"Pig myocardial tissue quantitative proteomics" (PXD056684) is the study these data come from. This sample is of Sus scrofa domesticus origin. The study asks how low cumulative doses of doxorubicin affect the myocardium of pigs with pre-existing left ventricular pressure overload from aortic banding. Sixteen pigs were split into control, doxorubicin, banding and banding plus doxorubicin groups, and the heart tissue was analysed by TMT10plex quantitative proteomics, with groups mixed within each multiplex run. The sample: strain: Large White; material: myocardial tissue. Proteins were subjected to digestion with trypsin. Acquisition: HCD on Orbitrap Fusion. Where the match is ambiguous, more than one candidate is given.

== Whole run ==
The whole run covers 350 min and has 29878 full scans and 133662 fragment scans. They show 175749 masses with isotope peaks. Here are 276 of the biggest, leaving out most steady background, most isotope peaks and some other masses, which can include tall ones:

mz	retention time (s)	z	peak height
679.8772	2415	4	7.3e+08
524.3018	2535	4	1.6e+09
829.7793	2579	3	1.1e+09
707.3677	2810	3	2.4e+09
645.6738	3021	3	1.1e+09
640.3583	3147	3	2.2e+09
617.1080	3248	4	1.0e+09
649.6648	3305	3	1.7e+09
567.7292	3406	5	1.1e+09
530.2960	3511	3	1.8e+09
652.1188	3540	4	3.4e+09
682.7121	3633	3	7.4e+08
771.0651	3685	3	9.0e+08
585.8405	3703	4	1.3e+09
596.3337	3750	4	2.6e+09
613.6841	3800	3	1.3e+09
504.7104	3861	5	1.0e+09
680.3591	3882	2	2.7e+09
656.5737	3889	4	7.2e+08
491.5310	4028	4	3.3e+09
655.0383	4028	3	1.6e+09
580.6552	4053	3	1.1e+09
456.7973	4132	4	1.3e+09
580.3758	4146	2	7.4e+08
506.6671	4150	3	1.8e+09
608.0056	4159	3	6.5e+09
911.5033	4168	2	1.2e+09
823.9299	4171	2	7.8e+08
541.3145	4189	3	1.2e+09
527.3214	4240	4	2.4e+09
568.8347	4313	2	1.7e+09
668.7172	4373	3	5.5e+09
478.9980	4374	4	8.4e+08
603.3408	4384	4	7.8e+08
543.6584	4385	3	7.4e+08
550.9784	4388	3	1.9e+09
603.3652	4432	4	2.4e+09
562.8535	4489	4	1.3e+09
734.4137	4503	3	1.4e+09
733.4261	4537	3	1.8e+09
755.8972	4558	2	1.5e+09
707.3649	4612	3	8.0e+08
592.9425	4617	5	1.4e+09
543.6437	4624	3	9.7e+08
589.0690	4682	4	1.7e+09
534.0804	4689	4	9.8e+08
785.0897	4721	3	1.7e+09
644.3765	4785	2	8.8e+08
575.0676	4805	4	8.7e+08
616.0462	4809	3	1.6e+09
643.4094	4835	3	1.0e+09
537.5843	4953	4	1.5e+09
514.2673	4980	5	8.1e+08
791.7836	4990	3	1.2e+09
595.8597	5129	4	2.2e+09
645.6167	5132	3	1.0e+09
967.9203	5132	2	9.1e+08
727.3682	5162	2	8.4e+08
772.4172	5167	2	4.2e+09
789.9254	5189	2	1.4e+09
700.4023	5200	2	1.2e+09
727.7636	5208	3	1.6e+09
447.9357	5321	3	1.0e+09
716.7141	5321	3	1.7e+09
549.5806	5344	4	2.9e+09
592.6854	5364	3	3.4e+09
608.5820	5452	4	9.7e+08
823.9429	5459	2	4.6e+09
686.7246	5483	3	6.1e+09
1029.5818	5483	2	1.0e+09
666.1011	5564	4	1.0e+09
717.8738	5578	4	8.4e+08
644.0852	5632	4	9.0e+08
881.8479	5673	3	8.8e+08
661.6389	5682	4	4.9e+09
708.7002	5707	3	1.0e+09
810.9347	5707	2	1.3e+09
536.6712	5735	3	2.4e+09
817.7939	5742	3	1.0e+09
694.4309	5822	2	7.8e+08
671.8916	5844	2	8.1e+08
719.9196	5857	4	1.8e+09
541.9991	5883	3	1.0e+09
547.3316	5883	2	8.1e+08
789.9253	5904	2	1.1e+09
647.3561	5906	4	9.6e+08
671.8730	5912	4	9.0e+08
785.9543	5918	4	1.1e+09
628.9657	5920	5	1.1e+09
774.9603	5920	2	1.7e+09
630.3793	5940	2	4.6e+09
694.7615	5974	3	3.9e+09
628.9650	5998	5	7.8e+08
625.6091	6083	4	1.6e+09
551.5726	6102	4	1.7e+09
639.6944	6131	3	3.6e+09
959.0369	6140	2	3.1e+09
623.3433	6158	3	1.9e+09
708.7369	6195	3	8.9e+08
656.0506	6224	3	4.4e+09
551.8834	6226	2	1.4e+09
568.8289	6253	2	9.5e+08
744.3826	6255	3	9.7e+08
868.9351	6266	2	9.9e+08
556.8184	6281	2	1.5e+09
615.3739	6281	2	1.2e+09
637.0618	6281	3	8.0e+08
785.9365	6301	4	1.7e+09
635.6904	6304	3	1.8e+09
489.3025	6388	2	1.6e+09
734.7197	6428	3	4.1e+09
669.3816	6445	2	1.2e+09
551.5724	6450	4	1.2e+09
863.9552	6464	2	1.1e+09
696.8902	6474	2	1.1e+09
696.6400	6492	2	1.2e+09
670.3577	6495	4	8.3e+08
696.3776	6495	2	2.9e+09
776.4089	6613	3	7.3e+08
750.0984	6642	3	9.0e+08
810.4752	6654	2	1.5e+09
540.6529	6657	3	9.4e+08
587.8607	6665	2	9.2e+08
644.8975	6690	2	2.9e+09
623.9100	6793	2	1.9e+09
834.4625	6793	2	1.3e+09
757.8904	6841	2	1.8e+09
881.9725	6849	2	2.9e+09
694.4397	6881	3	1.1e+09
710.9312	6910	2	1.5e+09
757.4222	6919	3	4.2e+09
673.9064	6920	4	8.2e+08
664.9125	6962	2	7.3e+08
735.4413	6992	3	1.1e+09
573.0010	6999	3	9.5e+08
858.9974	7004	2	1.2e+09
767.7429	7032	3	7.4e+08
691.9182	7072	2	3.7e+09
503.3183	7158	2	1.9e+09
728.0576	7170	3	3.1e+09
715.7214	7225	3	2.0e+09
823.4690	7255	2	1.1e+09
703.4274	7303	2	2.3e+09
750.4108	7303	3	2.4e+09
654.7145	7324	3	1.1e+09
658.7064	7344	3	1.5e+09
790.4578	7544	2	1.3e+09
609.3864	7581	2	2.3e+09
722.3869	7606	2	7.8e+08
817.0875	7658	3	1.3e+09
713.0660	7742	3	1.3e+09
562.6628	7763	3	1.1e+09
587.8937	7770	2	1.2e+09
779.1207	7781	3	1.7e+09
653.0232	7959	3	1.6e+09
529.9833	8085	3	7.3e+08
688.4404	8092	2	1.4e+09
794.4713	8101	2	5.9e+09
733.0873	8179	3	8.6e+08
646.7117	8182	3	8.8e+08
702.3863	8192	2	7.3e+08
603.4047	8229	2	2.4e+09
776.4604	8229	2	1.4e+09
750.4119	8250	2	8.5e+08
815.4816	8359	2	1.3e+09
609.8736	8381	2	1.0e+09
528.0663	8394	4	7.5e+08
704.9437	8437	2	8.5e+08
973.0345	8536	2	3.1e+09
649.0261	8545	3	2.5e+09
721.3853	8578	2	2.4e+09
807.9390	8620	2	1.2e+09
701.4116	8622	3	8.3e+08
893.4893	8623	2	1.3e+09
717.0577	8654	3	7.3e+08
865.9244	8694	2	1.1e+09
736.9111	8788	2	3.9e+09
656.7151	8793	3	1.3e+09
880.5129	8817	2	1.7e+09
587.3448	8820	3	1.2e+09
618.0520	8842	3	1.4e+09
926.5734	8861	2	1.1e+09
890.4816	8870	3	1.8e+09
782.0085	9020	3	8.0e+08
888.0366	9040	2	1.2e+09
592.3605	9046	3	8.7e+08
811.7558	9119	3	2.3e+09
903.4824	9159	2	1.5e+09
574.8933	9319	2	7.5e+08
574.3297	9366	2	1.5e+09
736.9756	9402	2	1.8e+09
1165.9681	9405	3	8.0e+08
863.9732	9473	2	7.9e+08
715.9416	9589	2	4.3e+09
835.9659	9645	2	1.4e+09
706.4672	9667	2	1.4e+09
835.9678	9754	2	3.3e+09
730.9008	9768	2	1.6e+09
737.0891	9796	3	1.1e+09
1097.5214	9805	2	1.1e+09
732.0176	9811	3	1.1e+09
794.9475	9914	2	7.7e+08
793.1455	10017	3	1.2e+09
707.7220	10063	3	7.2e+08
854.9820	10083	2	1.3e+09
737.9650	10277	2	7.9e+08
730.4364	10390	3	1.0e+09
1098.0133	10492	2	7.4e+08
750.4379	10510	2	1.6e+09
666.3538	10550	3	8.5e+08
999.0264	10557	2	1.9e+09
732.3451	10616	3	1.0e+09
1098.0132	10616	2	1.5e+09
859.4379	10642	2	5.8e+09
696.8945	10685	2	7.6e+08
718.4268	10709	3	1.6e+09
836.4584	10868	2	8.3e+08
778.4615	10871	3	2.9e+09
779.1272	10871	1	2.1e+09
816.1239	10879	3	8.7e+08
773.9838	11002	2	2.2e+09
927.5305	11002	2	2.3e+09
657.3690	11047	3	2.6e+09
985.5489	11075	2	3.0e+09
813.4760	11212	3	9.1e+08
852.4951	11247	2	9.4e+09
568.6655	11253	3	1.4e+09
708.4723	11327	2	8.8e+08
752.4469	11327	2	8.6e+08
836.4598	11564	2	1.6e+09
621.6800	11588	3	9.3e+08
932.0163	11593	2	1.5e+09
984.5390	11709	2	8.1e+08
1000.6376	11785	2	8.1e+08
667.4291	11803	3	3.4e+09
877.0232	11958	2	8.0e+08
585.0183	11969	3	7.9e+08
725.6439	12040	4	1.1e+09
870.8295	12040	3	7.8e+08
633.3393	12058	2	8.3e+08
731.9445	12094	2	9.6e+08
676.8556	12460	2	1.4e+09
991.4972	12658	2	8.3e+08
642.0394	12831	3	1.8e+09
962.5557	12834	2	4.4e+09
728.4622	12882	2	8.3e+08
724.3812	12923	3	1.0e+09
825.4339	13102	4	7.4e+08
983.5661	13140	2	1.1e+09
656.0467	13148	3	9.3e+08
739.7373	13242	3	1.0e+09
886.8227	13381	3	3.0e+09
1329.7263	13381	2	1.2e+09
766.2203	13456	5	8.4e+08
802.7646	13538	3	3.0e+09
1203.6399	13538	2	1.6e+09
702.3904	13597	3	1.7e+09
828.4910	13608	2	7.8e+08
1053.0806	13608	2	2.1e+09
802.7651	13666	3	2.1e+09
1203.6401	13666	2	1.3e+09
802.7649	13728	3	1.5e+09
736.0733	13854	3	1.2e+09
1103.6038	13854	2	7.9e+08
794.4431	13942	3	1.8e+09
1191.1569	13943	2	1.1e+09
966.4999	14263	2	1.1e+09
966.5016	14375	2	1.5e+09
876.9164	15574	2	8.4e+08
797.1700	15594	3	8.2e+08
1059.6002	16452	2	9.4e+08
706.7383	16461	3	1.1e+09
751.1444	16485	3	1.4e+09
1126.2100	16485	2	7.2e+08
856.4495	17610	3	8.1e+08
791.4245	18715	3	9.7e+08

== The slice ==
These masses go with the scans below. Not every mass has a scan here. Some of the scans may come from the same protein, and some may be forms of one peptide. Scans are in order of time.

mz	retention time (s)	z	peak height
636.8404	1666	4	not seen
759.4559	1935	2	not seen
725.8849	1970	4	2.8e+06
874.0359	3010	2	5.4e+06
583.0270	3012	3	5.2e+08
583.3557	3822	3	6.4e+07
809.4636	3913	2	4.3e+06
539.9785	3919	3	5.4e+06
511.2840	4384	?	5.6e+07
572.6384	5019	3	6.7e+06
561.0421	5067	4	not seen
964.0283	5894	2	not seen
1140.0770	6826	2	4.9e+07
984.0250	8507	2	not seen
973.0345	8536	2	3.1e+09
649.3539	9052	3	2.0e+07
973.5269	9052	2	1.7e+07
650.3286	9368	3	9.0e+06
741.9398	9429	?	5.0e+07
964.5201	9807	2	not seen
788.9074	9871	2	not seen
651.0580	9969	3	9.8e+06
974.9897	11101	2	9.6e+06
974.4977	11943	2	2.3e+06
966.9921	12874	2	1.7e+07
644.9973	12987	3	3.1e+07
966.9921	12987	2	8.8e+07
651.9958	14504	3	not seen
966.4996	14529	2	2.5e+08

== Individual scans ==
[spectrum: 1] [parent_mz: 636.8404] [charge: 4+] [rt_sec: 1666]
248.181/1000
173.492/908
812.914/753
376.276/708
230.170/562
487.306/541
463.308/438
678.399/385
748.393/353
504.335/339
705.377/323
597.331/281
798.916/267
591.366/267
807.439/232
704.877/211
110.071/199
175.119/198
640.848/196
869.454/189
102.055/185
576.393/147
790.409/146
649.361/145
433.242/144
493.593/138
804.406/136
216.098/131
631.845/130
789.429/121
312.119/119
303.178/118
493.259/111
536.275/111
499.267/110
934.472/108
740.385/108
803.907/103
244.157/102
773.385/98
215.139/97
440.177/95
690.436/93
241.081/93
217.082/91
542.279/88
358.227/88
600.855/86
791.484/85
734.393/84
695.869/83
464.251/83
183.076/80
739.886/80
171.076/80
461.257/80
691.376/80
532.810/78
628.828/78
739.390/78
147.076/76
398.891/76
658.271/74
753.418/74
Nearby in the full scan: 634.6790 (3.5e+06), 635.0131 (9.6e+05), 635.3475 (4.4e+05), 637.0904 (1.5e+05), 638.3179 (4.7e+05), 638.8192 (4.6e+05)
Peak annotations:
immonium E: 102.055
internal-SQ: 216.098
internal-ES: 217.082
tag ion: 230.170
y2-NH3(2+): 244.157
b1: 358.227
y1: 376.276
y2-NH3: 487.306
y2: 504.335
b4(2+): 532.810
y3: 591.366
b5(2+): 597.331
b6-H2O(2+): 631.845
b6(2+): 640.848
y4: 678.399
b7-H2O(2+): 695.869
b7(2+): 704.877
b7(2+)+i: 705.377
b8-H2O(2+): 739.390
b8-NH3(2+): 739.886
b8-NH3(2+)+i: 740.385
b8(2+): 748.393
y5-H2O: 789.429
y5-NH3: 790.409
b9-H2O(2+): 803.907
b9-NH3(2+): 804.406
y5: 807.439
b9(2+): 812.914
b10(2+): 869.454
Call: (tmt)-QK(tmt)YE(cam)ESQSELESSQK(tmt)
Reliability: fair
Next best: (tmt)-QK(tmt)YEE(cam)SQSELESSQK(tmt) (speculative)
Source protein: Myosin-7 (MYH7, P79293), if the peptide is right

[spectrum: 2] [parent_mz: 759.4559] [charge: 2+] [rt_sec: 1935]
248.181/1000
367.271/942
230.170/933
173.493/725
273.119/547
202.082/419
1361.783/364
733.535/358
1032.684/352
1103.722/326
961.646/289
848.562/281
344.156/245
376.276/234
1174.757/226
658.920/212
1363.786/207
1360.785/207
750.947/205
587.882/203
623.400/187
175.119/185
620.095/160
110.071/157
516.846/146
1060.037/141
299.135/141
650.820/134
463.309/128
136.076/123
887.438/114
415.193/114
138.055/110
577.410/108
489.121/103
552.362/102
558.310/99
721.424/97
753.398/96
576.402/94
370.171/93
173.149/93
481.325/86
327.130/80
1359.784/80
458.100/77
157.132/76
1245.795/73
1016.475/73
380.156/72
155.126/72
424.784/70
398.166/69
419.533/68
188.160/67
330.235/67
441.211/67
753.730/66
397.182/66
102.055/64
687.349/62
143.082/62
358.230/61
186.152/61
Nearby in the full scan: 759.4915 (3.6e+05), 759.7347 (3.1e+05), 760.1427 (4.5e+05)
Peak annotations:
b2: 202.082
tag ion: 230.170
b3: 273.119
b4-NH3: 327.130
b4: 344.156
y1: 376.276
b5-H2O: 397.182
b5-NH3: 398.166
b5: 415.193
y5(2+): 516.846
y6(2+): 552.362
y7(2+): 587.882
y8(2+): 623.400
y9(2+): 658.920
y2: 733.535
precursor-NH3(2+): 750.947
y3: 848.562
y4: 961.646
y5: 1032.684
y6: 1103.722
y7: 1174.757
y8: 1245.795
Call: SNAAAAALDK(tmt)K(tmt)
Reliability: firm
Source protein: Myosin-7 (MYH7, P79293)

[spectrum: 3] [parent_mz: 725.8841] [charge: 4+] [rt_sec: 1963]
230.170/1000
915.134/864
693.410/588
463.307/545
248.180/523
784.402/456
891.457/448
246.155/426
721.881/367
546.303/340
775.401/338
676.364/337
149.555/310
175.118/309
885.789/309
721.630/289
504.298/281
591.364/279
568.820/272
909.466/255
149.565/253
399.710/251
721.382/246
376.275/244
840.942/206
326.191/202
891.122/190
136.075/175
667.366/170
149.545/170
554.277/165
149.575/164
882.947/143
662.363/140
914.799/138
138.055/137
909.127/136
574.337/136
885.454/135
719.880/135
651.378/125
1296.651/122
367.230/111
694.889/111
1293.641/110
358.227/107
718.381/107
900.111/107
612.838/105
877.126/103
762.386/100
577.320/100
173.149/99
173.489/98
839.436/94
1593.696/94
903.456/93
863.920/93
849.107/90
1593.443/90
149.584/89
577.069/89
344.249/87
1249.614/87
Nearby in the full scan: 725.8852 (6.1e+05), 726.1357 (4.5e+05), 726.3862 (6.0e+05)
Peak annotations:
immonium Y: 136.075
y1: 175.118
tag ion: 230.170
y2: 246.155
b1: 358.227
b4(2+): 504.298
y7(2+): 546.303
b5(2+): 568.820
y9(2+): 667.366
b7(2+): 676.364
b8(2+): 719.880
precursor-H2O(4+): 721.382
precursor-NH3(4+): 721.630
precursor-NH3(4+)+i: 721.881
y11(2+): 775.401
b9(2+): 784.402
y12(2+): 839.436
b10(2+): 840.942
y13(2+): 882.947
b16(3+): 885.789
b17(3+): 909.466
Call: (tmt)-QK(tmt)YEESQSELESSQK(tmt)E(cam)AR
Reliability: fair
Source protein: Myosin-7 (MYH7, P79293), if the peptide is right

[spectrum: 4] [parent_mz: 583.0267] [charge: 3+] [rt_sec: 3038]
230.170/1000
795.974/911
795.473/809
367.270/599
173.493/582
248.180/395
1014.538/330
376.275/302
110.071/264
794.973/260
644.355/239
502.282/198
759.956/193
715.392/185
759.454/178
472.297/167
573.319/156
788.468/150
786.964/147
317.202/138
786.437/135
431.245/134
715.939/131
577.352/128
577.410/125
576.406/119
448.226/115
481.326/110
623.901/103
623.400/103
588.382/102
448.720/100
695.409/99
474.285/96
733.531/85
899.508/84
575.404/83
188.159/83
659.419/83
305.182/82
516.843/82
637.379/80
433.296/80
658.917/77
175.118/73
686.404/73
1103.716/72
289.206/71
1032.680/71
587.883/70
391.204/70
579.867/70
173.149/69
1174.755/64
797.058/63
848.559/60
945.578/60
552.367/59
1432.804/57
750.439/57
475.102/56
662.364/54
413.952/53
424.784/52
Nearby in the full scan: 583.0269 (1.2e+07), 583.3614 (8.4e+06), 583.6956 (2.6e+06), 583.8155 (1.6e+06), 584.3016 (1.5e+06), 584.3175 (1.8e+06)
Compared with scan 2, the neutral mass is about 229.16 Da heavier. Recurring here: that scan's y5, y5(2+), y6, y6(2+), y7, y7(2+), y8(2+) and y9(2+). Moved by the same mass: that scan's b2 to 431.245, b3 to 502.282, b4 to 573.319, b5 to 644.355.
Peak annotations:
tag ion: 230.170
a1: 289.206
b1: 317.202
y2(2+): 367.270
y1: 376.275
y3(2+): 424.784
b2: 431.245
a3: 474.285
y4(2+): 481.326
b3: 502.282
y5(2+): 516.843
y6(2+): 552.367
b4: 573.319
precursor-NH3(3+): 577.352
y7(2+): 587.883
y7(2+)+i: 588.382
y8(2+): 623.400
y8(2+)+i: 623.901
b5: 644.355
y9(2+): 658.917
y9(2+)+i: 659.419
b10(2+): 686.404
b6: 715.392
y10(2+): 715.939
y2: 733.531
b7: 786.437
y3: 848.559
b8: 899.508
b9: 1014.538
y5: 1032.680
y6: 1103.716
y7: 1174.755
Call: (tmt)-SNAAAAALDK(tmt)K(tmt)
Reliability: firm
Source protein: Myosin-7 (MYH7, P79293)

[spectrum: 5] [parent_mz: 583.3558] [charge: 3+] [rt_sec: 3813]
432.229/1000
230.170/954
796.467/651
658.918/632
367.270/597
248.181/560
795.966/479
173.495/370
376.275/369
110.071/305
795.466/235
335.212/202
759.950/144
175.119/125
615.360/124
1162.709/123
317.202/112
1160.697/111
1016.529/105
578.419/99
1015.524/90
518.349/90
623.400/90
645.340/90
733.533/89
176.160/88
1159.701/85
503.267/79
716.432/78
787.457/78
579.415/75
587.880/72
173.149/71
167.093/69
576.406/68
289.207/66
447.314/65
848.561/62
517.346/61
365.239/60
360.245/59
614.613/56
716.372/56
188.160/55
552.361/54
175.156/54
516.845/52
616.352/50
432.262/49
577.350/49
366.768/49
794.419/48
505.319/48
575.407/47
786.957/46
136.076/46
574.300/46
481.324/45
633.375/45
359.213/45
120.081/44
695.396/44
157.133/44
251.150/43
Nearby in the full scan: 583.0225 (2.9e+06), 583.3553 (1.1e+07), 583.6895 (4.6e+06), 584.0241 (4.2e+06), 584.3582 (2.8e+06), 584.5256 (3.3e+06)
Relative to scan 4, the neutral mass is about 0.99 Da heavier. Recurring here: that scan's y2(2+), y3, y4(2+), y5(2+), y6(2+), y7(2+), y8(2+) and y9(2+). Moved by the same mass: that scan's b2 to 432.229, b3 to 503.267, b4 to 574.300, b5 to 645.340, b6 to 716.372.
Peak annotations:
tag ion: 230.170
a1: 289.207
b1: 317.202
y2(2+): 367.270
y1: 376.275
b2: 432.229
y4(2+): 481.324
b3: 503.267
y5(2+): 516.845
y5(2+)+i: 517.346
y6(2+): 552.361
b4: 574.300
precursor-H2O(3+): 577.350
y7(2+): 587.880
y8(2+): 623.400
b5: 645.340
y9(2+): 658.918
b6: 716.372
y10(2+): 716.432
y2: 733.533
y3: 848.561
b9: 1015.524
b9+i: 1016.529
Call: (tmt)-SN(deam)AAAAALDK(tmt)K(tmt)
Reliability: firm
Source protein: Myosin-7 (MYH7, P79293)

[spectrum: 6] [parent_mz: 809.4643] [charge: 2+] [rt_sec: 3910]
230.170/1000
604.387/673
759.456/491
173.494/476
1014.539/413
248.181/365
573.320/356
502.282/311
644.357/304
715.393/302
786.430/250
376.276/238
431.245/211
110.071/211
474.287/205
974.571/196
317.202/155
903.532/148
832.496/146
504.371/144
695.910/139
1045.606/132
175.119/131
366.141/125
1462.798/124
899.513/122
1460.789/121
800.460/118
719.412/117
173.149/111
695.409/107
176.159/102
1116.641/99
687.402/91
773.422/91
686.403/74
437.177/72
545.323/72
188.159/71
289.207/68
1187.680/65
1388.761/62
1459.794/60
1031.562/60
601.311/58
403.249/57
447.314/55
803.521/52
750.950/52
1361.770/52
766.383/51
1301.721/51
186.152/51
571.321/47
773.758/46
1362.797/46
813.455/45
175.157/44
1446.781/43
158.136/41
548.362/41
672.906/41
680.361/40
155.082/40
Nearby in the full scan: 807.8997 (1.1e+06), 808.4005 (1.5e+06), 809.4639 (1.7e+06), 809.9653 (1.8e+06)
Compared with scan 4, the neutral mass is about 129.14 Da lighter. Recurring here: that scan's b3, b4, b5, b6, b7, b8, b9 and y1. Shifted by that mass: scan 4's y2 to 604.387, y3 to 719.412, y5 to 903.532, y6 to 974.571, y7 to 1045.606.
Peak annotations:
tag ion: 230.170
a1: 289.207
b1: 317.202
y1: 376.276
a2: 403.249
b2: 431.245
a3: 474.287
b3: 502.282
a4: 545.323
b4: 573.320
y2: 604.387
b5: 644.357
a6: 687.402
b6: 715.393
y3: 719.412
b7: 786.430
precursor-H2O(2+): 800.460
y4: 832.496
b8: 899.513
y5: 903.532
y6: 974.571
b9: 1014.539
y7: 1045.606
y8: 1116.641
y9: 1187.680
y10: 1301.721
Call: (tmt)-SNAAAAALDK(succ)K(tmt)
Reliability: good
Source protein: Myosin-7 (MYH7, P79293)

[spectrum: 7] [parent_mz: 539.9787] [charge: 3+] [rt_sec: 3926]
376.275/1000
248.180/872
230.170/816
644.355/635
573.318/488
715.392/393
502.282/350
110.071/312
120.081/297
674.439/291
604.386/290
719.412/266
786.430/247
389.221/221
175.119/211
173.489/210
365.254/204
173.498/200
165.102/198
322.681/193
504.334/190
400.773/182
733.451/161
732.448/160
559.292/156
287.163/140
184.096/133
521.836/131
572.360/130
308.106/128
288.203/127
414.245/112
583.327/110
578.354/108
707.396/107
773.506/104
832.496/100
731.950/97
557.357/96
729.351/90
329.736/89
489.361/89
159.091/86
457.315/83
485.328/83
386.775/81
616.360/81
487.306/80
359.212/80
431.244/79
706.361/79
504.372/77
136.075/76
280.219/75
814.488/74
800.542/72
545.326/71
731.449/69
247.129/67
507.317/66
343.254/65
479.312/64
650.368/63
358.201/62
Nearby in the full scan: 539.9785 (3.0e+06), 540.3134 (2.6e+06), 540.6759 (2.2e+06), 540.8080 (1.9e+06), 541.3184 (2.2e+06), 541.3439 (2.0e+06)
The same neutral mass as scan 6, in a different charge state and at about the same time. The peaks in common include that scan's b4, b5, b6, b7, y1, y2, y3 and y4.
Peak annotations:
tag ion: 230.170
y1: 376.275
b2: 431.244
b3: 502.282
a4: 545.326
b4: 573.318
y2: 604.386
a5: 616.360
b5: 644.355
b6: 715.392
y3: 719.412
b7: 786.430
y4-H2O: 814.488
y4: 832.496
Call: (tmt)-SNAAAAALDK(succ)K(tmt)
Reliability: good
Source protein: Myosin-7 (MYH7, P79293)

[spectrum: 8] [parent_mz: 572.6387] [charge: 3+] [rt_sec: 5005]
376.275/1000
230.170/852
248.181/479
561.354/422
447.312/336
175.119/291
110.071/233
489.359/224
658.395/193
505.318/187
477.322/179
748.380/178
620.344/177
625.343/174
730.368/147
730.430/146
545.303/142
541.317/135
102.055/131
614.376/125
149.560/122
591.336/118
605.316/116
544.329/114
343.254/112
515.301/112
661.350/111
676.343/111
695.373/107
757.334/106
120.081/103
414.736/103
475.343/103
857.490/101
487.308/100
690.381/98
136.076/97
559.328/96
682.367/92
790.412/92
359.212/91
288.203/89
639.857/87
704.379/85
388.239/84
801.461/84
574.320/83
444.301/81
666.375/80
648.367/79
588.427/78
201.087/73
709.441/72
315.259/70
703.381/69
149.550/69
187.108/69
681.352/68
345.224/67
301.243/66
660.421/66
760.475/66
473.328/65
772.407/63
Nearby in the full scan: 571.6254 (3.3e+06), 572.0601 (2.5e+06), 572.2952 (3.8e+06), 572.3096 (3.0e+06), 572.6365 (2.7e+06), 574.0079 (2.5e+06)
Peak annotations:
immonium E: 102.055
tag ion: 230.170
y1: 376.275
y2: 447.312
y3-NH3: 544.329
y3: 561.354
y4: 660.421
b7: 757.334
Call: LQDAEEAVEAVNAK(tmt)
Reliability: good
Source protein: Myosin-7 (MYH7, P79293)

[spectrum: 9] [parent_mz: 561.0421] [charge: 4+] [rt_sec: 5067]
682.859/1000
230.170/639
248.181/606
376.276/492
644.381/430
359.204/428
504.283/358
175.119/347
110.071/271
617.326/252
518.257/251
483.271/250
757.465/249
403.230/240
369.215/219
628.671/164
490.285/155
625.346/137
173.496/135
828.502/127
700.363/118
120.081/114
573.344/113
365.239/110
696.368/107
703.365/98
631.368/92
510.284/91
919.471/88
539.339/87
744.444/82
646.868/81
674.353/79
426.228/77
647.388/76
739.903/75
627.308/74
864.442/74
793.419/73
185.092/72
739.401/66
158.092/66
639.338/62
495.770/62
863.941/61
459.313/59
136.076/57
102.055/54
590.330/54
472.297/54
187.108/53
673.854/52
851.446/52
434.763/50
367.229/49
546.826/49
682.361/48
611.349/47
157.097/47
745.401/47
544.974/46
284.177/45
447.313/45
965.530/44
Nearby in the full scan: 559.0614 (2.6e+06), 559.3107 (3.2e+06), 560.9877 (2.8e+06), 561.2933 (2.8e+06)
Peak annotations:
immonium E: 102.055
immonium H: 110.071
y1-NH3: 158.092
y1: 175.119
tag ion: 230.170
b1: 367.229
y3: 403.230
b6-NH3(2+): 495.770
b6(2+): 504.283
y4: 518.257
y5: 617.326
b8(2+): 625.346
b9-H2O(2+): 673.854
b9-NH3(2+): 674.353
b9(2+): 682.859
y6-CH4SO: 700.363
b10(2+): 739.401
b10(2+)+i: 739.903
Call: (tmt)-HRLQNEIEDLM(ox)VDVER
Reliability: firm
Source protein: Myosin-7 (MYH7, P79293)

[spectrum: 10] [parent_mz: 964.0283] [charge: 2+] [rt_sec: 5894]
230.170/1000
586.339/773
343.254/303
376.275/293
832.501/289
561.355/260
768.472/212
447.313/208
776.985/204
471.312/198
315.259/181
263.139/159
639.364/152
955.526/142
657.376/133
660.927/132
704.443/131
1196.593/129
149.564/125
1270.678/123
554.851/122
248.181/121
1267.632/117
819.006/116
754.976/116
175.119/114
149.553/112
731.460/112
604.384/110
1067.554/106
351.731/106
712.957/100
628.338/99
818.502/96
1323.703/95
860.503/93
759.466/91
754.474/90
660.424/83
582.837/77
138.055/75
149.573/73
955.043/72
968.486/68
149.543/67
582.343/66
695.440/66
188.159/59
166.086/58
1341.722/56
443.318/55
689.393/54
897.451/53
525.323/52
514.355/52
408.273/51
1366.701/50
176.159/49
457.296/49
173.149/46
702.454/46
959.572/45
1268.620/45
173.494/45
Peak annotations:
tag ion: 230.170
a1: 315.259
b1: 343.254
y1: 376.275
a2: 443.318
y2: 447.313
b2: 471.312
y3: 561.355
b3: 586.339
b4-H2O: 639.364
b4: 657.376
y4: 660.424
y5: 731.460
y6: 860.503
b6: 897.451
y7: 959.572
b7: 968.486
b8: 1067.554
b9: 1196.593
b10: 1267.632
y10: 1270.678
y11-H2O: 1323.703
y11: 1341.722
b11: 1366.701
Call: (tmt)-LQDAE(-h2o)EAVEAVNAK(tmt)
Reliability: tentative
Next best: (tmt)-LQDAEE(-h2o)AVEAVNAK(tmt) (tentative)
Source protein: Myosin-7 (MYH7, P79293)

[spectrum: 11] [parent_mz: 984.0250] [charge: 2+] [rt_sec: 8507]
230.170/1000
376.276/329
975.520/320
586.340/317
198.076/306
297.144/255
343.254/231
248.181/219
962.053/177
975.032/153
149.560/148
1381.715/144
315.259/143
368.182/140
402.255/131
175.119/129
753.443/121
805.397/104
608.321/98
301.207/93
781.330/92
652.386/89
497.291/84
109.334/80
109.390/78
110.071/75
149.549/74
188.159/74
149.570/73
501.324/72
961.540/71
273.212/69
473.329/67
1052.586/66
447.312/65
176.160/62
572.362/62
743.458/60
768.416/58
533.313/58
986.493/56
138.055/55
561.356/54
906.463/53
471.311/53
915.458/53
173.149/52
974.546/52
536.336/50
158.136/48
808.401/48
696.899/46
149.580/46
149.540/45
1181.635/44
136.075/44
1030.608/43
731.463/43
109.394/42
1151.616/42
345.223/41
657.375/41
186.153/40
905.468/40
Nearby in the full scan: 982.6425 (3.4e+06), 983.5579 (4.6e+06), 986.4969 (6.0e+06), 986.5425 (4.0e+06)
Peak annotations: none made
Call: unknown

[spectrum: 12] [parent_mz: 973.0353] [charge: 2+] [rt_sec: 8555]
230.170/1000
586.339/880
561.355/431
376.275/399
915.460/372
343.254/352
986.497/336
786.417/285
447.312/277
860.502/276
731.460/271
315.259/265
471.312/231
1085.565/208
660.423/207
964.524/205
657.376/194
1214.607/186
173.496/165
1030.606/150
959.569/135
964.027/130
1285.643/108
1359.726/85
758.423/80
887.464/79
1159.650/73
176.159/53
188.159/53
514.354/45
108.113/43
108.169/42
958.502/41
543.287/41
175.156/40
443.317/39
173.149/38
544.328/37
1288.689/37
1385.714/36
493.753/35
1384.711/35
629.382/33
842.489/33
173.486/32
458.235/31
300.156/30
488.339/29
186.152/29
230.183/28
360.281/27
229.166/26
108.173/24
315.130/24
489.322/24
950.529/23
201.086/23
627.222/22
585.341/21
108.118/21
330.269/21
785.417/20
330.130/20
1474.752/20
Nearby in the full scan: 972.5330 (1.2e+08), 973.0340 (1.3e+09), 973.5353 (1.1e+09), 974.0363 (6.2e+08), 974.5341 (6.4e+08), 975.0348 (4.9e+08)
Against scan 8, this peptide measures about 229.16 Da heavier. The peaks in common include scan 8's y1, y2, y3 and y4. Shifted by that mass: that scan's b7 to 986.497.
Peak annotations:
internal-AE: 201.086
tag ion: 230.170
internal-EAV: 300.156
internal-QDA: 315.130
a1: 315.259
internal-AEE: 330.130
b1: 343.254
y1: 376.275
a2: 443.317
y2: 447.312
b2: 471.312
y3-NH3: 544.328
y3: 561.355
b3: 586.339
a4: 629.382
b4: 657.376
y4: 660.423
y5: 731.460
a5: 758.423
b5: 786.417
y6-H2O: 842.489
y6: 860.502
a6: 887.464
b6: 915.460
a7: 958.502
y7: 959.569
precursor-H2O(2+): 964.027
precursor-NH3(2+): 964.524
b7: 986.497
y8: 1030.606
b8: 1085.565
y9: 1159.650
b9: 1214.607
b10: 1285.643
y10: 1288.689
y11: 1359.726
b11: 1384.711
b11+i: 1385.714
y12: 1474.752
Call: (tmt)-LQDAEEAVEAVNAK(tmt)
Reliability: firm
Source protein: Myosin-7 (MYH7, P79293)

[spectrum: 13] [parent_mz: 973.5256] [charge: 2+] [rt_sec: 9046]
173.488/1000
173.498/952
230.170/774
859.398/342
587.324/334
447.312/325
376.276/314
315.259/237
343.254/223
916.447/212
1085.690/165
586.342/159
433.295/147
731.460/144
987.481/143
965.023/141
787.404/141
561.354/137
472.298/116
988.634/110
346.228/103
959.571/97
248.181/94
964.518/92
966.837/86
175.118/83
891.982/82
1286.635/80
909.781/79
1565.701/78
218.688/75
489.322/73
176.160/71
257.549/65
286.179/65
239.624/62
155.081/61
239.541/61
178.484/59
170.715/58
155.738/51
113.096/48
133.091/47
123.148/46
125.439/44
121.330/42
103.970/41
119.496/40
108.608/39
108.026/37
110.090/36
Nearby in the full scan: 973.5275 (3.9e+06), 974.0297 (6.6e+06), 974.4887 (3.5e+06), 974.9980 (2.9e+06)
Against scan 12, the neutral mass is about 0.98 Da heavier. Recurring here: scan 12's b1, y1, y2, y3, y5 and y7. Moved by the same mass: scan 12's b2 to 472.298, b3 to 587.324, b5 to 787.404, b6 to 916.447, b7 to 987.481.
Peak annotations:
tag ion: 230.170
a1: 315.259
b1: 343.254
y1: 376.276
y2: 447.312
b2: 472.298
y3: 561.354
b3: 587.324
y5: 731.460
b5: 787.404
b6: 916.447
y7: 959.571
precursor-H2O(2+): 964.518
precursor-NH3(2+): 965.023
b7: 987.481
b10: 1286.635
Call: (tmt)-LQ(deam)DAEEAVEAVNAK(tmt)
Reliability: firm
Source protein: Myosin-7 (MYH7, P79293)

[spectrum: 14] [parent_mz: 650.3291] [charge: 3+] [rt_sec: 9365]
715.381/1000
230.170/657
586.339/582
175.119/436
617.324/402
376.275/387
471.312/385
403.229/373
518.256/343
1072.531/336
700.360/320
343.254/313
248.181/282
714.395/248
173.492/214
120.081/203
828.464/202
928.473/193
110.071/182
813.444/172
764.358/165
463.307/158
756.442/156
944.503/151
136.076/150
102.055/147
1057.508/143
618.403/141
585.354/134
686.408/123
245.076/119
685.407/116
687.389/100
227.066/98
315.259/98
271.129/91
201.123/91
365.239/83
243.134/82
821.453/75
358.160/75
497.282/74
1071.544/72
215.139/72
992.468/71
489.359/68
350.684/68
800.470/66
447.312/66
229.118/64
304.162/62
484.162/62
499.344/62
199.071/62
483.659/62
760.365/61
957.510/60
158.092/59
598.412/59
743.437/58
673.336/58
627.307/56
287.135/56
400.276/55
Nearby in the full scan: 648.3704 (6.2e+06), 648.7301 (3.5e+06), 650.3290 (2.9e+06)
Compared with scan 9, this peptide measures about 292.17 Da lighter. Shared peaks include scan 9's y1, y3, y4 and y5.
Peak annotations:
immonium E: 102.055
y1-NH3: 158.092
y1: 175.119
internal-DL-CO: 201.123
internal-EI-CO: 215.139
internal-N(deam)E-H2O: 227.066
internal-DL: 229.118
tag ion: 230.170
internal-EI: 243.134
internal-N(deam)E: 245.076
y2-NH3: 287.135
y2: 304.162
a1: 315.259
b1: 343.254
internal-N(deam)EI: 358.160
y3: 403.229
b2: 471.312
y4: 518.256
b3: 586.339
y5: 617.324
a4: 687.389
y6-CH4SO: 700.360
b4: 715.381
y6: 764.358
a5: 800.470
y7-CH4SO: 813.444
b5: 828.464
y8-CH4SO: 928.473
b6: 957.510
y8: 992.468
y9-CH4SO: 1057.508
b7: 1072.531
Call: (tmt)-LQN(deam)EIEDLM(ox)VDVER
Reliability: firm
Source protein: Myosin-7 (MYH7, P79293)

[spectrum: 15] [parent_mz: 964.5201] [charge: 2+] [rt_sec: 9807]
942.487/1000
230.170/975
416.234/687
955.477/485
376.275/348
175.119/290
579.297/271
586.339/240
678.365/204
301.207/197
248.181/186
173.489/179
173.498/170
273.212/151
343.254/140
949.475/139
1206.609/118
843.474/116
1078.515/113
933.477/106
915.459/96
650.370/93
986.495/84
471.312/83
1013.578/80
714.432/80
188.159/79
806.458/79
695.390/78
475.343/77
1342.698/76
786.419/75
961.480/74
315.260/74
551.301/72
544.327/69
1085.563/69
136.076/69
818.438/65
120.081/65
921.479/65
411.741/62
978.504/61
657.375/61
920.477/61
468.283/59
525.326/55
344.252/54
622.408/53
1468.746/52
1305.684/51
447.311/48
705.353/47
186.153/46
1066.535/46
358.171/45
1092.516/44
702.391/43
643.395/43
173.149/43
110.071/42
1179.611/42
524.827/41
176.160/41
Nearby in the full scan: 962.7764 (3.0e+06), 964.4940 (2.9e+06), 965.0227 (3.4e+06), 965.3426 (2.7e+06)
Against scan 12, this peptide measures about 17.03 Da lighter. The peaks in common include that scan's b3, b4, b5, b6, b7, b8, y1 and y2. Shifted by that mass: scan 12's y3 to 544.327, y4 to 643.395, y5 to 714.432, y6 to 843.474, y8 to 1013.578.
Peak annotations:
tag ion: 230.170
a1: 315.260
b1: 343.254
y1: 376.275
y2: 447.311
b2: 471.312
y3: 544.327
b3: 586.339
y4: 643.395
b4: 657.375
y5: 714.432
b5: 786.419
y6: 843.474
b6: 915.459
b7: 986.495
y8: 1013.578
b8: 1085.563
y11: 1342.698
Call: (tmt)-LQDAEEAVEAVN(-nh3)AK(tmt)
Reliability: fair
Source protein: Myosin-7 (MYH7, P79293), if the peptide is right

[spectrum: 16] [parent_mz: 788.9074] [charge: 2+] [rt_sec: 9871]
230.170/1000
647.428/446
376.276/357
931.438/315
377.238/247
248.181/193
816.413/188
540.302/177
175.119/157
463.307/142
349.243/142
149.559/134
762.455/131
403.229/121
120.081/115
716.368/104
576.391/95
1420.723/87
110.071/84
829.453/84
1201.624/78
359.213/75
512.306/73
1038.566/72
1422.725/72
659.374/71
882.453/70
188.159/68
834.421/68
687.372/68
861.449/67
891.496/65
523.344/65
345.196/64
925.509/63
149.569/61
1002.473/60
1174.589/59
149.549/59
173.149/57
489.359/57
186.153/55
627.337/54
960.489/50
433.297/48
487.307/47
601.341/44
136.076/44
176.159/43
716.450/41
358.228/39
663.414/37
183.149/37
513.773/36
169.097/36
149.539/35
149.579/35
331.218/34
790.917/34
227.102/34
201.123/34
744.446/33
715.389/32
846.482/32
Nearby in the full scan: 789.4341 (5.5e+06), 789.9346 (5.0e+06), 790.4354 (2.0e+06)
Peak annotations:
y1: 175.119
tag ion: 230.170
a1: 331.218
b1: 359.213
y3: 403.229
b3: 601.341
b4: 716.368
b5: 829.453
y7: 861.449
b6: 960.489
b8: 1174.589
Call: (tmt)-EIEDLMVDVER
Reliability: fair
Source protein: Myosin-7 (MYH7, P79293), if the peptide is right

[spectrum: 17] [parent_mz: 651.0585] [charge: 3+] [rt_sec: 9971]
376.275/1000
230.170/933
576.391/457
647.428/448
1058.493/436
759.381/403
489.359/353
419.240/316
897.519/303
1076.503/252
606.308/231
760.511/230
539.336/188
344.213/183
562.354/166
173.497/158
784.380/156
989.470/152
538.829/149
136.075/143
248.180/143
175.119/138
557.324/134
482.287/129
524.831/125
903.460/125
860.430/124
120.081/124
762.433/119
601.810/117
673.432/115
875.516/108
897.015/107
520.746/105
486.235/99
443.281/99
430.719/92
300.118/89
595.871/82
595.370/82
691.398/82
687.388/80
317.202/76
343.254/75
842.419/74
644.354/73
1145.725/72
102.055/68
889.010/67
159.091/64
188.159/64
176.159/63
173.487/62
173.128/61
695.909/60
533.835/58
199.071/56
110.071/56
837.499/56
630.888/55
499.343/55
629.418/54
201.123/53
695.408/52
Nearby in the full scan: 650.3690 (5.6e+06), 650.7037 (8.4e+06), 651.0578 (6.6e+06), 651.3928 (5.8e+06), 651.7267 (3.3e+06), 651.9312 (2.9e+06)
Peak annotations:
immonium E: 102.055
immonium F: 120.081
immonium W: 159.091
tag ion: 230.170
b1: 344.213
y1: 376.275
b4(2+): 482.287
b5(2+): 538.829
b5(2+)+i: 539.336
y2: 562.354
b6(2+): 595.370
b6(2+)+i: 595.871
b3: 606.308
b7(2+): 630.888
y7(2+): 673.432
y3: 691.398
b8(2+): 695.408
b8(2+)+i: 695.909
y4: 762.433
y5: 875.516
Call: (tmt)-NFDK(tmt)ILAEWK(tmt)
Reliability: firm
Source protein: Myosin-7 (MYH7, P79293) (or a close relative)
Likely interfering peptide: (tmt)-NVNSDTESILASLK(tmt) (3+, m/z 650.37): b2 443.281, y2 489.359, b3 557.324, y3 576.391, b4 644.354, y4 647.428, b5 759.381, y5 760.511, b6 860.430, b7 989.470, b8 1076.503

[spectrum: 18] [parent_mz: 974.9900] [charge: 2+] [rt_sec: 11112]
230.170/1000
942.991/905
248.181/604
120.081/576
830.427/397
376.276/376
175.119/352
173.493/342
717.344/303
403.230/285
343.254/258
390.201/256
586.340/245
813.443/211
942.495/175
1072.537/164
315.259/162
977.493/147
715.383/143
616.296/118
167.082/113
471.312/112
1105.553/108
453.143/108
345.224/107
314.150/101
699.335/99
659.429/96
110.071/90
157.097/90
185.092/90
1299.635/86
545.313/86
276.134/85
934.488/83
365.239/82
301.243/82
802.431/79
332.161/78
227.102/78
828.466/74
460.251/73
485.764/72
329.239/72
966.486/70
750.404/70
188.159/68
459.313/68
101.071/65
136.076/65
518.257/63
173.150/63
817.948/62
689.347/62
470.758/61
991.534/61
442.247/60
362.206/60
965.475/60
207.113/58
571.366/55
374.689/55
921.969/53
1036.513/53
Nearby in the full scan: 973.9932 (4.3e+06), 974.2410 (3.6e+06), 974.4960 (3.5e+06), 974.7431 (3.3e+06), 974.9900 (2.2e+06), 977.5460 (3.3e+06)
The same neutral mass as scan 14, in a different charge state, but 29 min later. The peaks in common include scan 14's b2, b3, b4, b5, b7, y1, y3 and y4.
Peak annotations:
immonium Q: 101.071
y1: 175.119
tag ion: 230.170
a1: 315.259
b1: 343.254
y3: 403.230
b2: 471.312
y4: 518.257
b3: 586.340
b4: 715.383
y7-CH4SO: 813.443
b5: 828.466
precursor-CH4SO(2+): 942.991
precursor-NH3(2+): 966.486
b7: 1072.537
y11-CH4SO: 1299.635
Call: (tmt)-LQN(deam)EIEDLM(ox)VDVER
Reliability: firm
Source protein: Myosin-7 (MYH7, P79293)

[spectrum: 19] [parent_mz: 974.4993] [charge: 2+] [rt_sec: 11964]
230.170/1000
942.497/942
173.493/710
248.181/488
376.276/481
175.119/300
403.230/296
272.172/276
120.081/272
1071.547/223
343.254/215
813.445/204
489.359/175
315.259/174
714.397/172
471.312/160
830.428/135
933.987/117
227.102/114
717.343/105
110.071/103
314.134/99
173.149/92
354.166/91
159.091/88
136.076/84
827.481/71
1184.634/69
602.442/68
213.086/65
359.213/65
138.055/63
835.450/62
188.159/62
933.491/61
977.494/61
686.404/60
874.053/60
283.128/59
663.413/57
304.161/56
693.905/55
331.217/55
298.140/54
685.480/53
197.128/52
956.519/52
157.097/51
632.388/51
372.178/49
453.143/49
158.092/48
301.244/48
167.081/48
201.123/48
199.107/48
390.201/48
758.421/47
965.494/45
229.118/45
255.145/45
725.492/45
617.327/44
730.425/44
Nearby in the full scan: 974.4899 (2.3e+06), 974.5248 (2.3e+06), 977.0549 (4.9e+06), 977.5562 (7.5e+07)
Against scan 18, the neutral mass is about 0.98 Da lighter. The peaks in common include that scan's b1, b2, y1 and y3. Shifted by that mass: that scan's b4 to 714.397, b5 to 827.481, b7 to 1071.547.
Peak annotations:
y1-NH3: 158.092
y1: 175.119
tag ion: 230.170
y2: 304.161
a1: 315.259
b1: 343.254
internal-EIE-H2O: 354.166
internal-EIE: 372.178
y3: 403.230
b2: 471.312
y5: 617.327
a4: 686.404
b4: 714.397
y7-CH4SO: 813.445
b5: 827.481
precursor-CH4SO(2+): 942.497
b6: 956.519
precursor-H2O(2+): 965.494
b7: 1071.547
b8: 1184.634
Call: (tmt)-LQNEIEDLM(ox)VDVER
Reliability: firm
Source protein: Myosin-7 (MYH7, P79293)

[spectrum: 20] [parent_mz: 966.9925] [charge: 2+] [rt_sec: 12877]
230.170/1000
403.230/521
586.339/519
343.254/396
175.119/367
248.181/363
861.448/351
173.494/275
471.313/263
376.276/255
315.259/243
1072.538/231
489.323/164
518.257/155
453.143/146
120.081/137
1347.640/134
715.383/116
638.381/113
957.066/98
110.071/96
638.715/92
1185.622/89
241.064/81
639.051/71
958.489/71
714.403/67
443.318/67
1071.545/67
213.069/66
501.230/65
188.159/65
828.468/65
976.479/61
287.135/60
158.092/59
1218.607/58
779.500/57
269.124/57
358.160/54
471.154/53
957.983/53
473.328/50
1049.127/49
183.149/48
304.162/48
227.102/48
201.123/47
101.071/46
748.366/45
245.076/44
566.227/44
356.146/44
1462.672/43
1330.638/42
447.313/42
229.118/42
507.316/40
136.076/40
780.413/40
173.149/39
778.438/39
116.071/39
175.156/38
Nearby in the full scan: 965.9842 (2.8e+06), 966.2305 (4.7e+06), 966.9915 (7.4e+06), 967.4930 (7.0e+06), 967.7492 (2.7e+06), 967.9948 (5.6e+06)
Relative to scan 18, the neutral mass is about 16.00 Da lighter. Shared peaks include that scan's b2, b3, b4, b5, b7, y1, y3 and y4.
Peak annotations:
immonium Q: 101.071
y1-NH3: 158.092
y1: 175.119
internal-DL-CO: 201.123
internal-DL: 229.118
tag ion: 230.170
internal-N(deam)E: 245.076
y2-NH3: 287.135
y2: 304.162
a1: 315.259
b1: 343.254
internal-N(deam)EI: 358.160
y3: 403.230
a2: 443.318
b2: 471.313
y4-NH3: 501.230
y4: 518.257
b3: 586.339
b4: 715.383
y6: 748.366
b5: 828.468
y7: 861.448
precursor-H2O(2+): 957.983
precursor-H2O(2+)+i: 958.489
y8: 976.479
b7: 1072.538
b8: 1185.622
y10: 1218.607
y11: 1347.640
y12: 1462.672
Call: (tmt)-LQN(deam)EIEDLMVDVER
Reliability: firm
Source protein: Myosin-7 (MYH7, P79293)

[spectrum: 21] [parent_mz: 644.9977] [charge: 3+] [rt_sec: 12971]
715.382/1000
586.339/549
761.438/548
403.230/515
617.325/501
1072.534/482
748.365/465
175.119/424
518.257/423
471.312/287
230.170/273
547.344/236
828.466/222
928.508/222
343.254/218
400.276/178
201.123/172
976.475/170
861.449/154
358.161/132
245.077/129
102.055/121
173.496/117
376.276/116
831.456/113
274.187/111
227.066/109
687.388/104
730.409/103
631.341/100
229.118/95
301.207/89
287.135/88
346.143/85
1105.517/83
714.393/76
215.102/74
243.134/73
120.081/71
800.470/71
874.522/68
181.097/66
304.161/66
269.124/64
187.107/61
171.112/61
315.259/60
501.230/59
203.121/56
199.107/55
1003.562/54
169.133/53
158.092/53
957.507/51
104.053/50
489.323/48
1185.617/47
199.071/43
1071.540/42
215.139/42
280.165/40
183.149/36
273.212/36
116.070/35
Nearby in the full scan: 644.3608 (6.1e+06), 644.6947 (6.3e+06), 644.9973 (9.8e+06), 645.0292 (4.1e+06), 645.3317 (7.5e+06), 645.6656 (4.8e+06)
The same neutral mass as scan 20, at another charge, but 2 min later. Shared peaks include that scan's b8, y1, y2, y3, y4, y6, y7 and y8.
Peak annotations:
immonium E: 102.055
immonium M: 104.053
y1-NH3: 158.092
y1: 175.119
internal-VD-CO: 187.107
internal-DL-CO: 201.123
internal-VD: 215.102
internal-EI-CO: 215.139
internal-N(deam)E-H2O: 227.066
internal-DL: 229.118
tag ion: 230.170
internal-EI: 243.134
internal-N(deam)E: 245.077
y2-NH3: 287.135
y2: 304.161
a1: 315.259
b1: 343.254
internal-MVD: 346.143
internal-N(deam)EI: 358.161
y3: 403.230
b2: 471.312
y4-NH3: 501.230
y4: 518.257
b3: 586.339
y5: 617.325
a4: 687.388
b4: 715.382
y6: 748.365
a5: 800.470
b5: 828.466
y7: 861.449
b6: 957.507
y8: 976.475
b7: 1072.534
y9: 1105.517
b8: 1185.617
Call: (tmt)-LQN(deam)EIEDLMVDVER
Reliability: firm
Source protein: Myosin-7 (MYH7, P79293)

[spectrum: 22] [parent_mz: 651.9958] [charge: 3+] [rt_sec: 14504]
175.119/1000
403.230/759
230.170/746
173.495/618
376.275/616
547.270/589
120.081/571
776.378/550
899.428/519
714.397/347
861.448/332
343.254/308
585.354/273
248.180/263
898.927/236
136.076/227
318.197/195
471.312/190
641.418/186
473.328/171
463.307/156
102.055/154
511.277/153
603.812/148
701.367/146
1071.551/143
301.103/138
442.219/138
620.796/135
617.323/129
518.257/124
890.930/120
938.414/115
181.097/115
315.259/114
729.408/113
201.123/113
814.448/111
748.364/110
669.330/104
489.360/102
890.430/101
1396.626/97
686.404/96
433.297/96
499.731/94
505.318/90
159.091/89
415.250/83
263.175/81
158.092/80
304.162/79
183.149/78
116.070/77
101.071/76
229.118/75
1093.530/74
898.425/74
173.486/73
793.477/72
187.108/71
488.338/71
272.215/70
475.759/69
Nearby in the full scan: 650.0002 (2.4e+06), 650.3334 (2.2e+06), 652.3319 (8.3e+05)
Compared with scan 19, this peptide measures about 5.98 Da heavier. The peaks in common include that scan's b1, b2, b4, y1, y2, y3 and y5.
Peak annotations:
immonium Q: 101.071
immonium E: 102.055
y1-NH3: 158.092
y1: 175.119
tag ion: 230.170
y2: 304.162
a1: 315.259
b1: 343.254
y3: 403.230
b2: 471.312
y4: 518.257
b3: 585.354
y5: 617.323
y10(2+): 620.796
a4: 686.404
b4: 714.397
y6: 748.364
y7: 861.448
b7: 1093.530
Call: (tmt)-LQNEIEDLMVDVER with a sodium ion in place of a proton (+21.982 Da) (unlocalised)
Reliability: good
Source protein: Myosin-7 (MYH7, P79293)

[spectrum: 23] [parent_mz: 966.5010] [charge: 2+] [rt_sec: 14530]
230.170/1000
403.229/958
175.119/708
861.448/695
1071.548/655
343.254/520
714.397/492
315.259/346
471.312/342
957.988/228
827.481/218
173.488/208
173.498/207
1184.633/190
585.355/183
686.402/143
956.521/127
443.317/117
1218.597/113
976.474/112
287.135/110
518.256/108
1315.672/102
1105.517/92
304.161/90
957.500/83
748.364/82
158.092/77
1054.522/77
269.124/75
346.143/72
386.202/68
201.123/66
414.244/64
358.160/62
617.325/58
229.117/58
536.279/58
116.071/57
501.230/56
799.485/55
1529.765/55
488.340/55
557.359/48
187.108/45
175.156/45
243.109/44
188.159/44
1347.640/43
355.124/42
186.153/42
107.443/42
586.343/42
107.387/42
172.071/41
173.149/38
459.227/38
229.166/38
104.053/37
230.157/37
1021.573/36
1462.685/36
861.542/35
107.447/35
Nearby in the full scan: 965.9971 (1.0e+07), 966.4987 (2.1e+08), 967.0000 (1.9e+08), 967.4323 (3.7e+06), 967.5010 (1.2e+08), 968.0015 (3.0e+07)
Compared with scan 20, this peptide measures about 0.98 Da lighter. Recurring here: that scan's y2, y3, y4, y6, y7, y8, y10 and y11. Shifted by that mass: that scan's b3 to 585.355, b4 to 714.397, b5 to 827.481, b7 to 1071.548, b8 to 1184.633.
Peak annotations:
immonium M: 104.053
y1-NH3: 158.092
y1: 175.119
internal-DL-CO: 201.123
internal-DL: 229.117
tag ion: 230.170
internal-QN: 243.109
y2-NH3: 287.135
y2: 304.161
a1: 315.259
b1: 343.254
internal-MVD: 346.143
internal-IED: 358.160
y3-NH3: 386.202
y3: 403.229
a2: 443.317
internal-DLMV: 459.227
b2: 471.312
y4-NH3: 501.230
y4: 518.256
a3: 557.359
b3: 585.355
y5: 617.325
a4: 686.402
b4: 714.397
y6: 748.364
a5: 799.485
b5: 827.481
y7: 861.448
b6: 956.521
precursor-H2O(2+): 957.500
precursor-NH3(2+): 957.988
y8: 976.474
b7-NH3: 1054.522
b7: 1071.548
y9: 1105.517
b8: 1184.633
y10: 1218.597
b9: 1315.672
y11: 1347.640
b11: 1529.765
Call: (tmt)-LQNEIEDLMVDVER
Reliability: firm
Source protein: Myosin-7 (MYH7, P79293)

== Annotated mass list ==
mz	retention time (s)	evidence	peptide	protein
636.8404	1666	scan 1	(tmt)-QK(tmt)YE(cam)ESQSELESSQK(tmt) (uncertain)	MYH7, if the peptide is right
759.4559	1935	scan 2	SNAAAAALDK(tmt)K(tmt)	MYH7
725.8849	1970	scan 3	(tmt)-QK(tmt)YEESQSELESSQK(tmt)E(cam)AR (uncertain)	MYH7, if the peptide is right
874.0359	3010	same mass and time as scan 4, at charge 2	(tmt)-SNAAAAALDK(tmt)K(tmt)	MYH7
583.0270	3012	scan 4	(tmt)-SNAAAAALDK(tmt)K(tmt)	MYH7
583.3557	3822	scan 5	(tmt)-SN(deam)AAAAALDK(tmt)K(tmt)	MYH7
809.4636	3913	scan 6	(tmt)-SNAAAAALDK(succ)K(tmt)	MYH7
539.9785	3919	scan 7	(tmt)-SNAAAAALDK(succ)K(tmt)	MYH7
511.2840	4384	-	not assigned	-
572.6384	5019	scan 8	LQDAEEAVEAVNAK(tmt)	MYH7
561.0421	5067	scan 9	(tmt)-HRLQNEIEDLM(ox)VDVER	MYH7
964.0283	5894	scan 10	(tmt)-LQDAE(-h2o)EAVEAVNAK(tmt) (site uncertain)	MYH7
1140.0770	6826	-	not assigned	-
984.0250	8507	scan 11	not assigned	-
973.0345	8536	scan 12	(tmt)-LQDAEEAVEAVNAK(tmt)	MYH7
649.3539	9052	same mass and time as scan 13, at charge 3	(tmt)-LQ(deam)DAEEAVEAVNAK(tmt)	MYH7
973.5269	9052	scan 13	(tmt)-LQ(deam)DAEEAVEAVNAK(tmt)	MYH7
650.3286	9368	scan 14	(tmt)-LQN(deam)EIEDLM(ox)VDVER	MYH7
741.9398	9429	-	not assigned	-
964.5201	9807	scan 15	(tmt)-LQDAEEAVEAVN(-nh3)AK(tmt) (uncertain)	MYH7, if the peptide is right
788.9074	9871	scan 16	(tmt)-EIEDLMVDVER (uncertain)	MYH7, if the peptide is right
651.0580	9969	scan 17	(tmt)-NFDK(tmt)ILAEWK(tmt)	MYH7 (or a close relative)
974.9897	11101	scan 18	(tmt)-LQN(deam)EIEDLM(ox)VDVER	MYH7
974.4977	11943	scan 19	(tmt)-LQNEIEDLM(ox)VDVER	MYH7
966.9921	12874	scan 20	(tmt)-LQN(deam)EIEDLMVDVER	MYH7
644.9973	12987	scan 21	(tmt)-LQN(deam)EIEDLMVDVER	MYH7
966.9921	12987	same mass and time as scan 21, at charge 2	(tmt)-LQN(deam)EIEDLMVDVER	MYH7
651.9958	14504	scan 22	(tmt)-LQNEIEDLMVDVER + a sodium ion in place of a proton (+21.982 Da) (site open)	MYH7
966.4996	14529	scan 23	(tmt)-LQNEIEDLMVDVER	MYH7

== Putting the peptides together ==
- Scans 2, 4, 5, 6, 7, 8, 9, 10, 12, 13, 14, 17, 18, 19, 20, 21, 22 and 23: 5 peptides of Myosin-7 (MYH7, P79293). These scans cover residues 1397-1410, 1419-1445 and 1448-1457 of its 1935 residues. 1 of the peptides could also come from a close relative. Scans 1, 3, 15 and 16 may belong here too.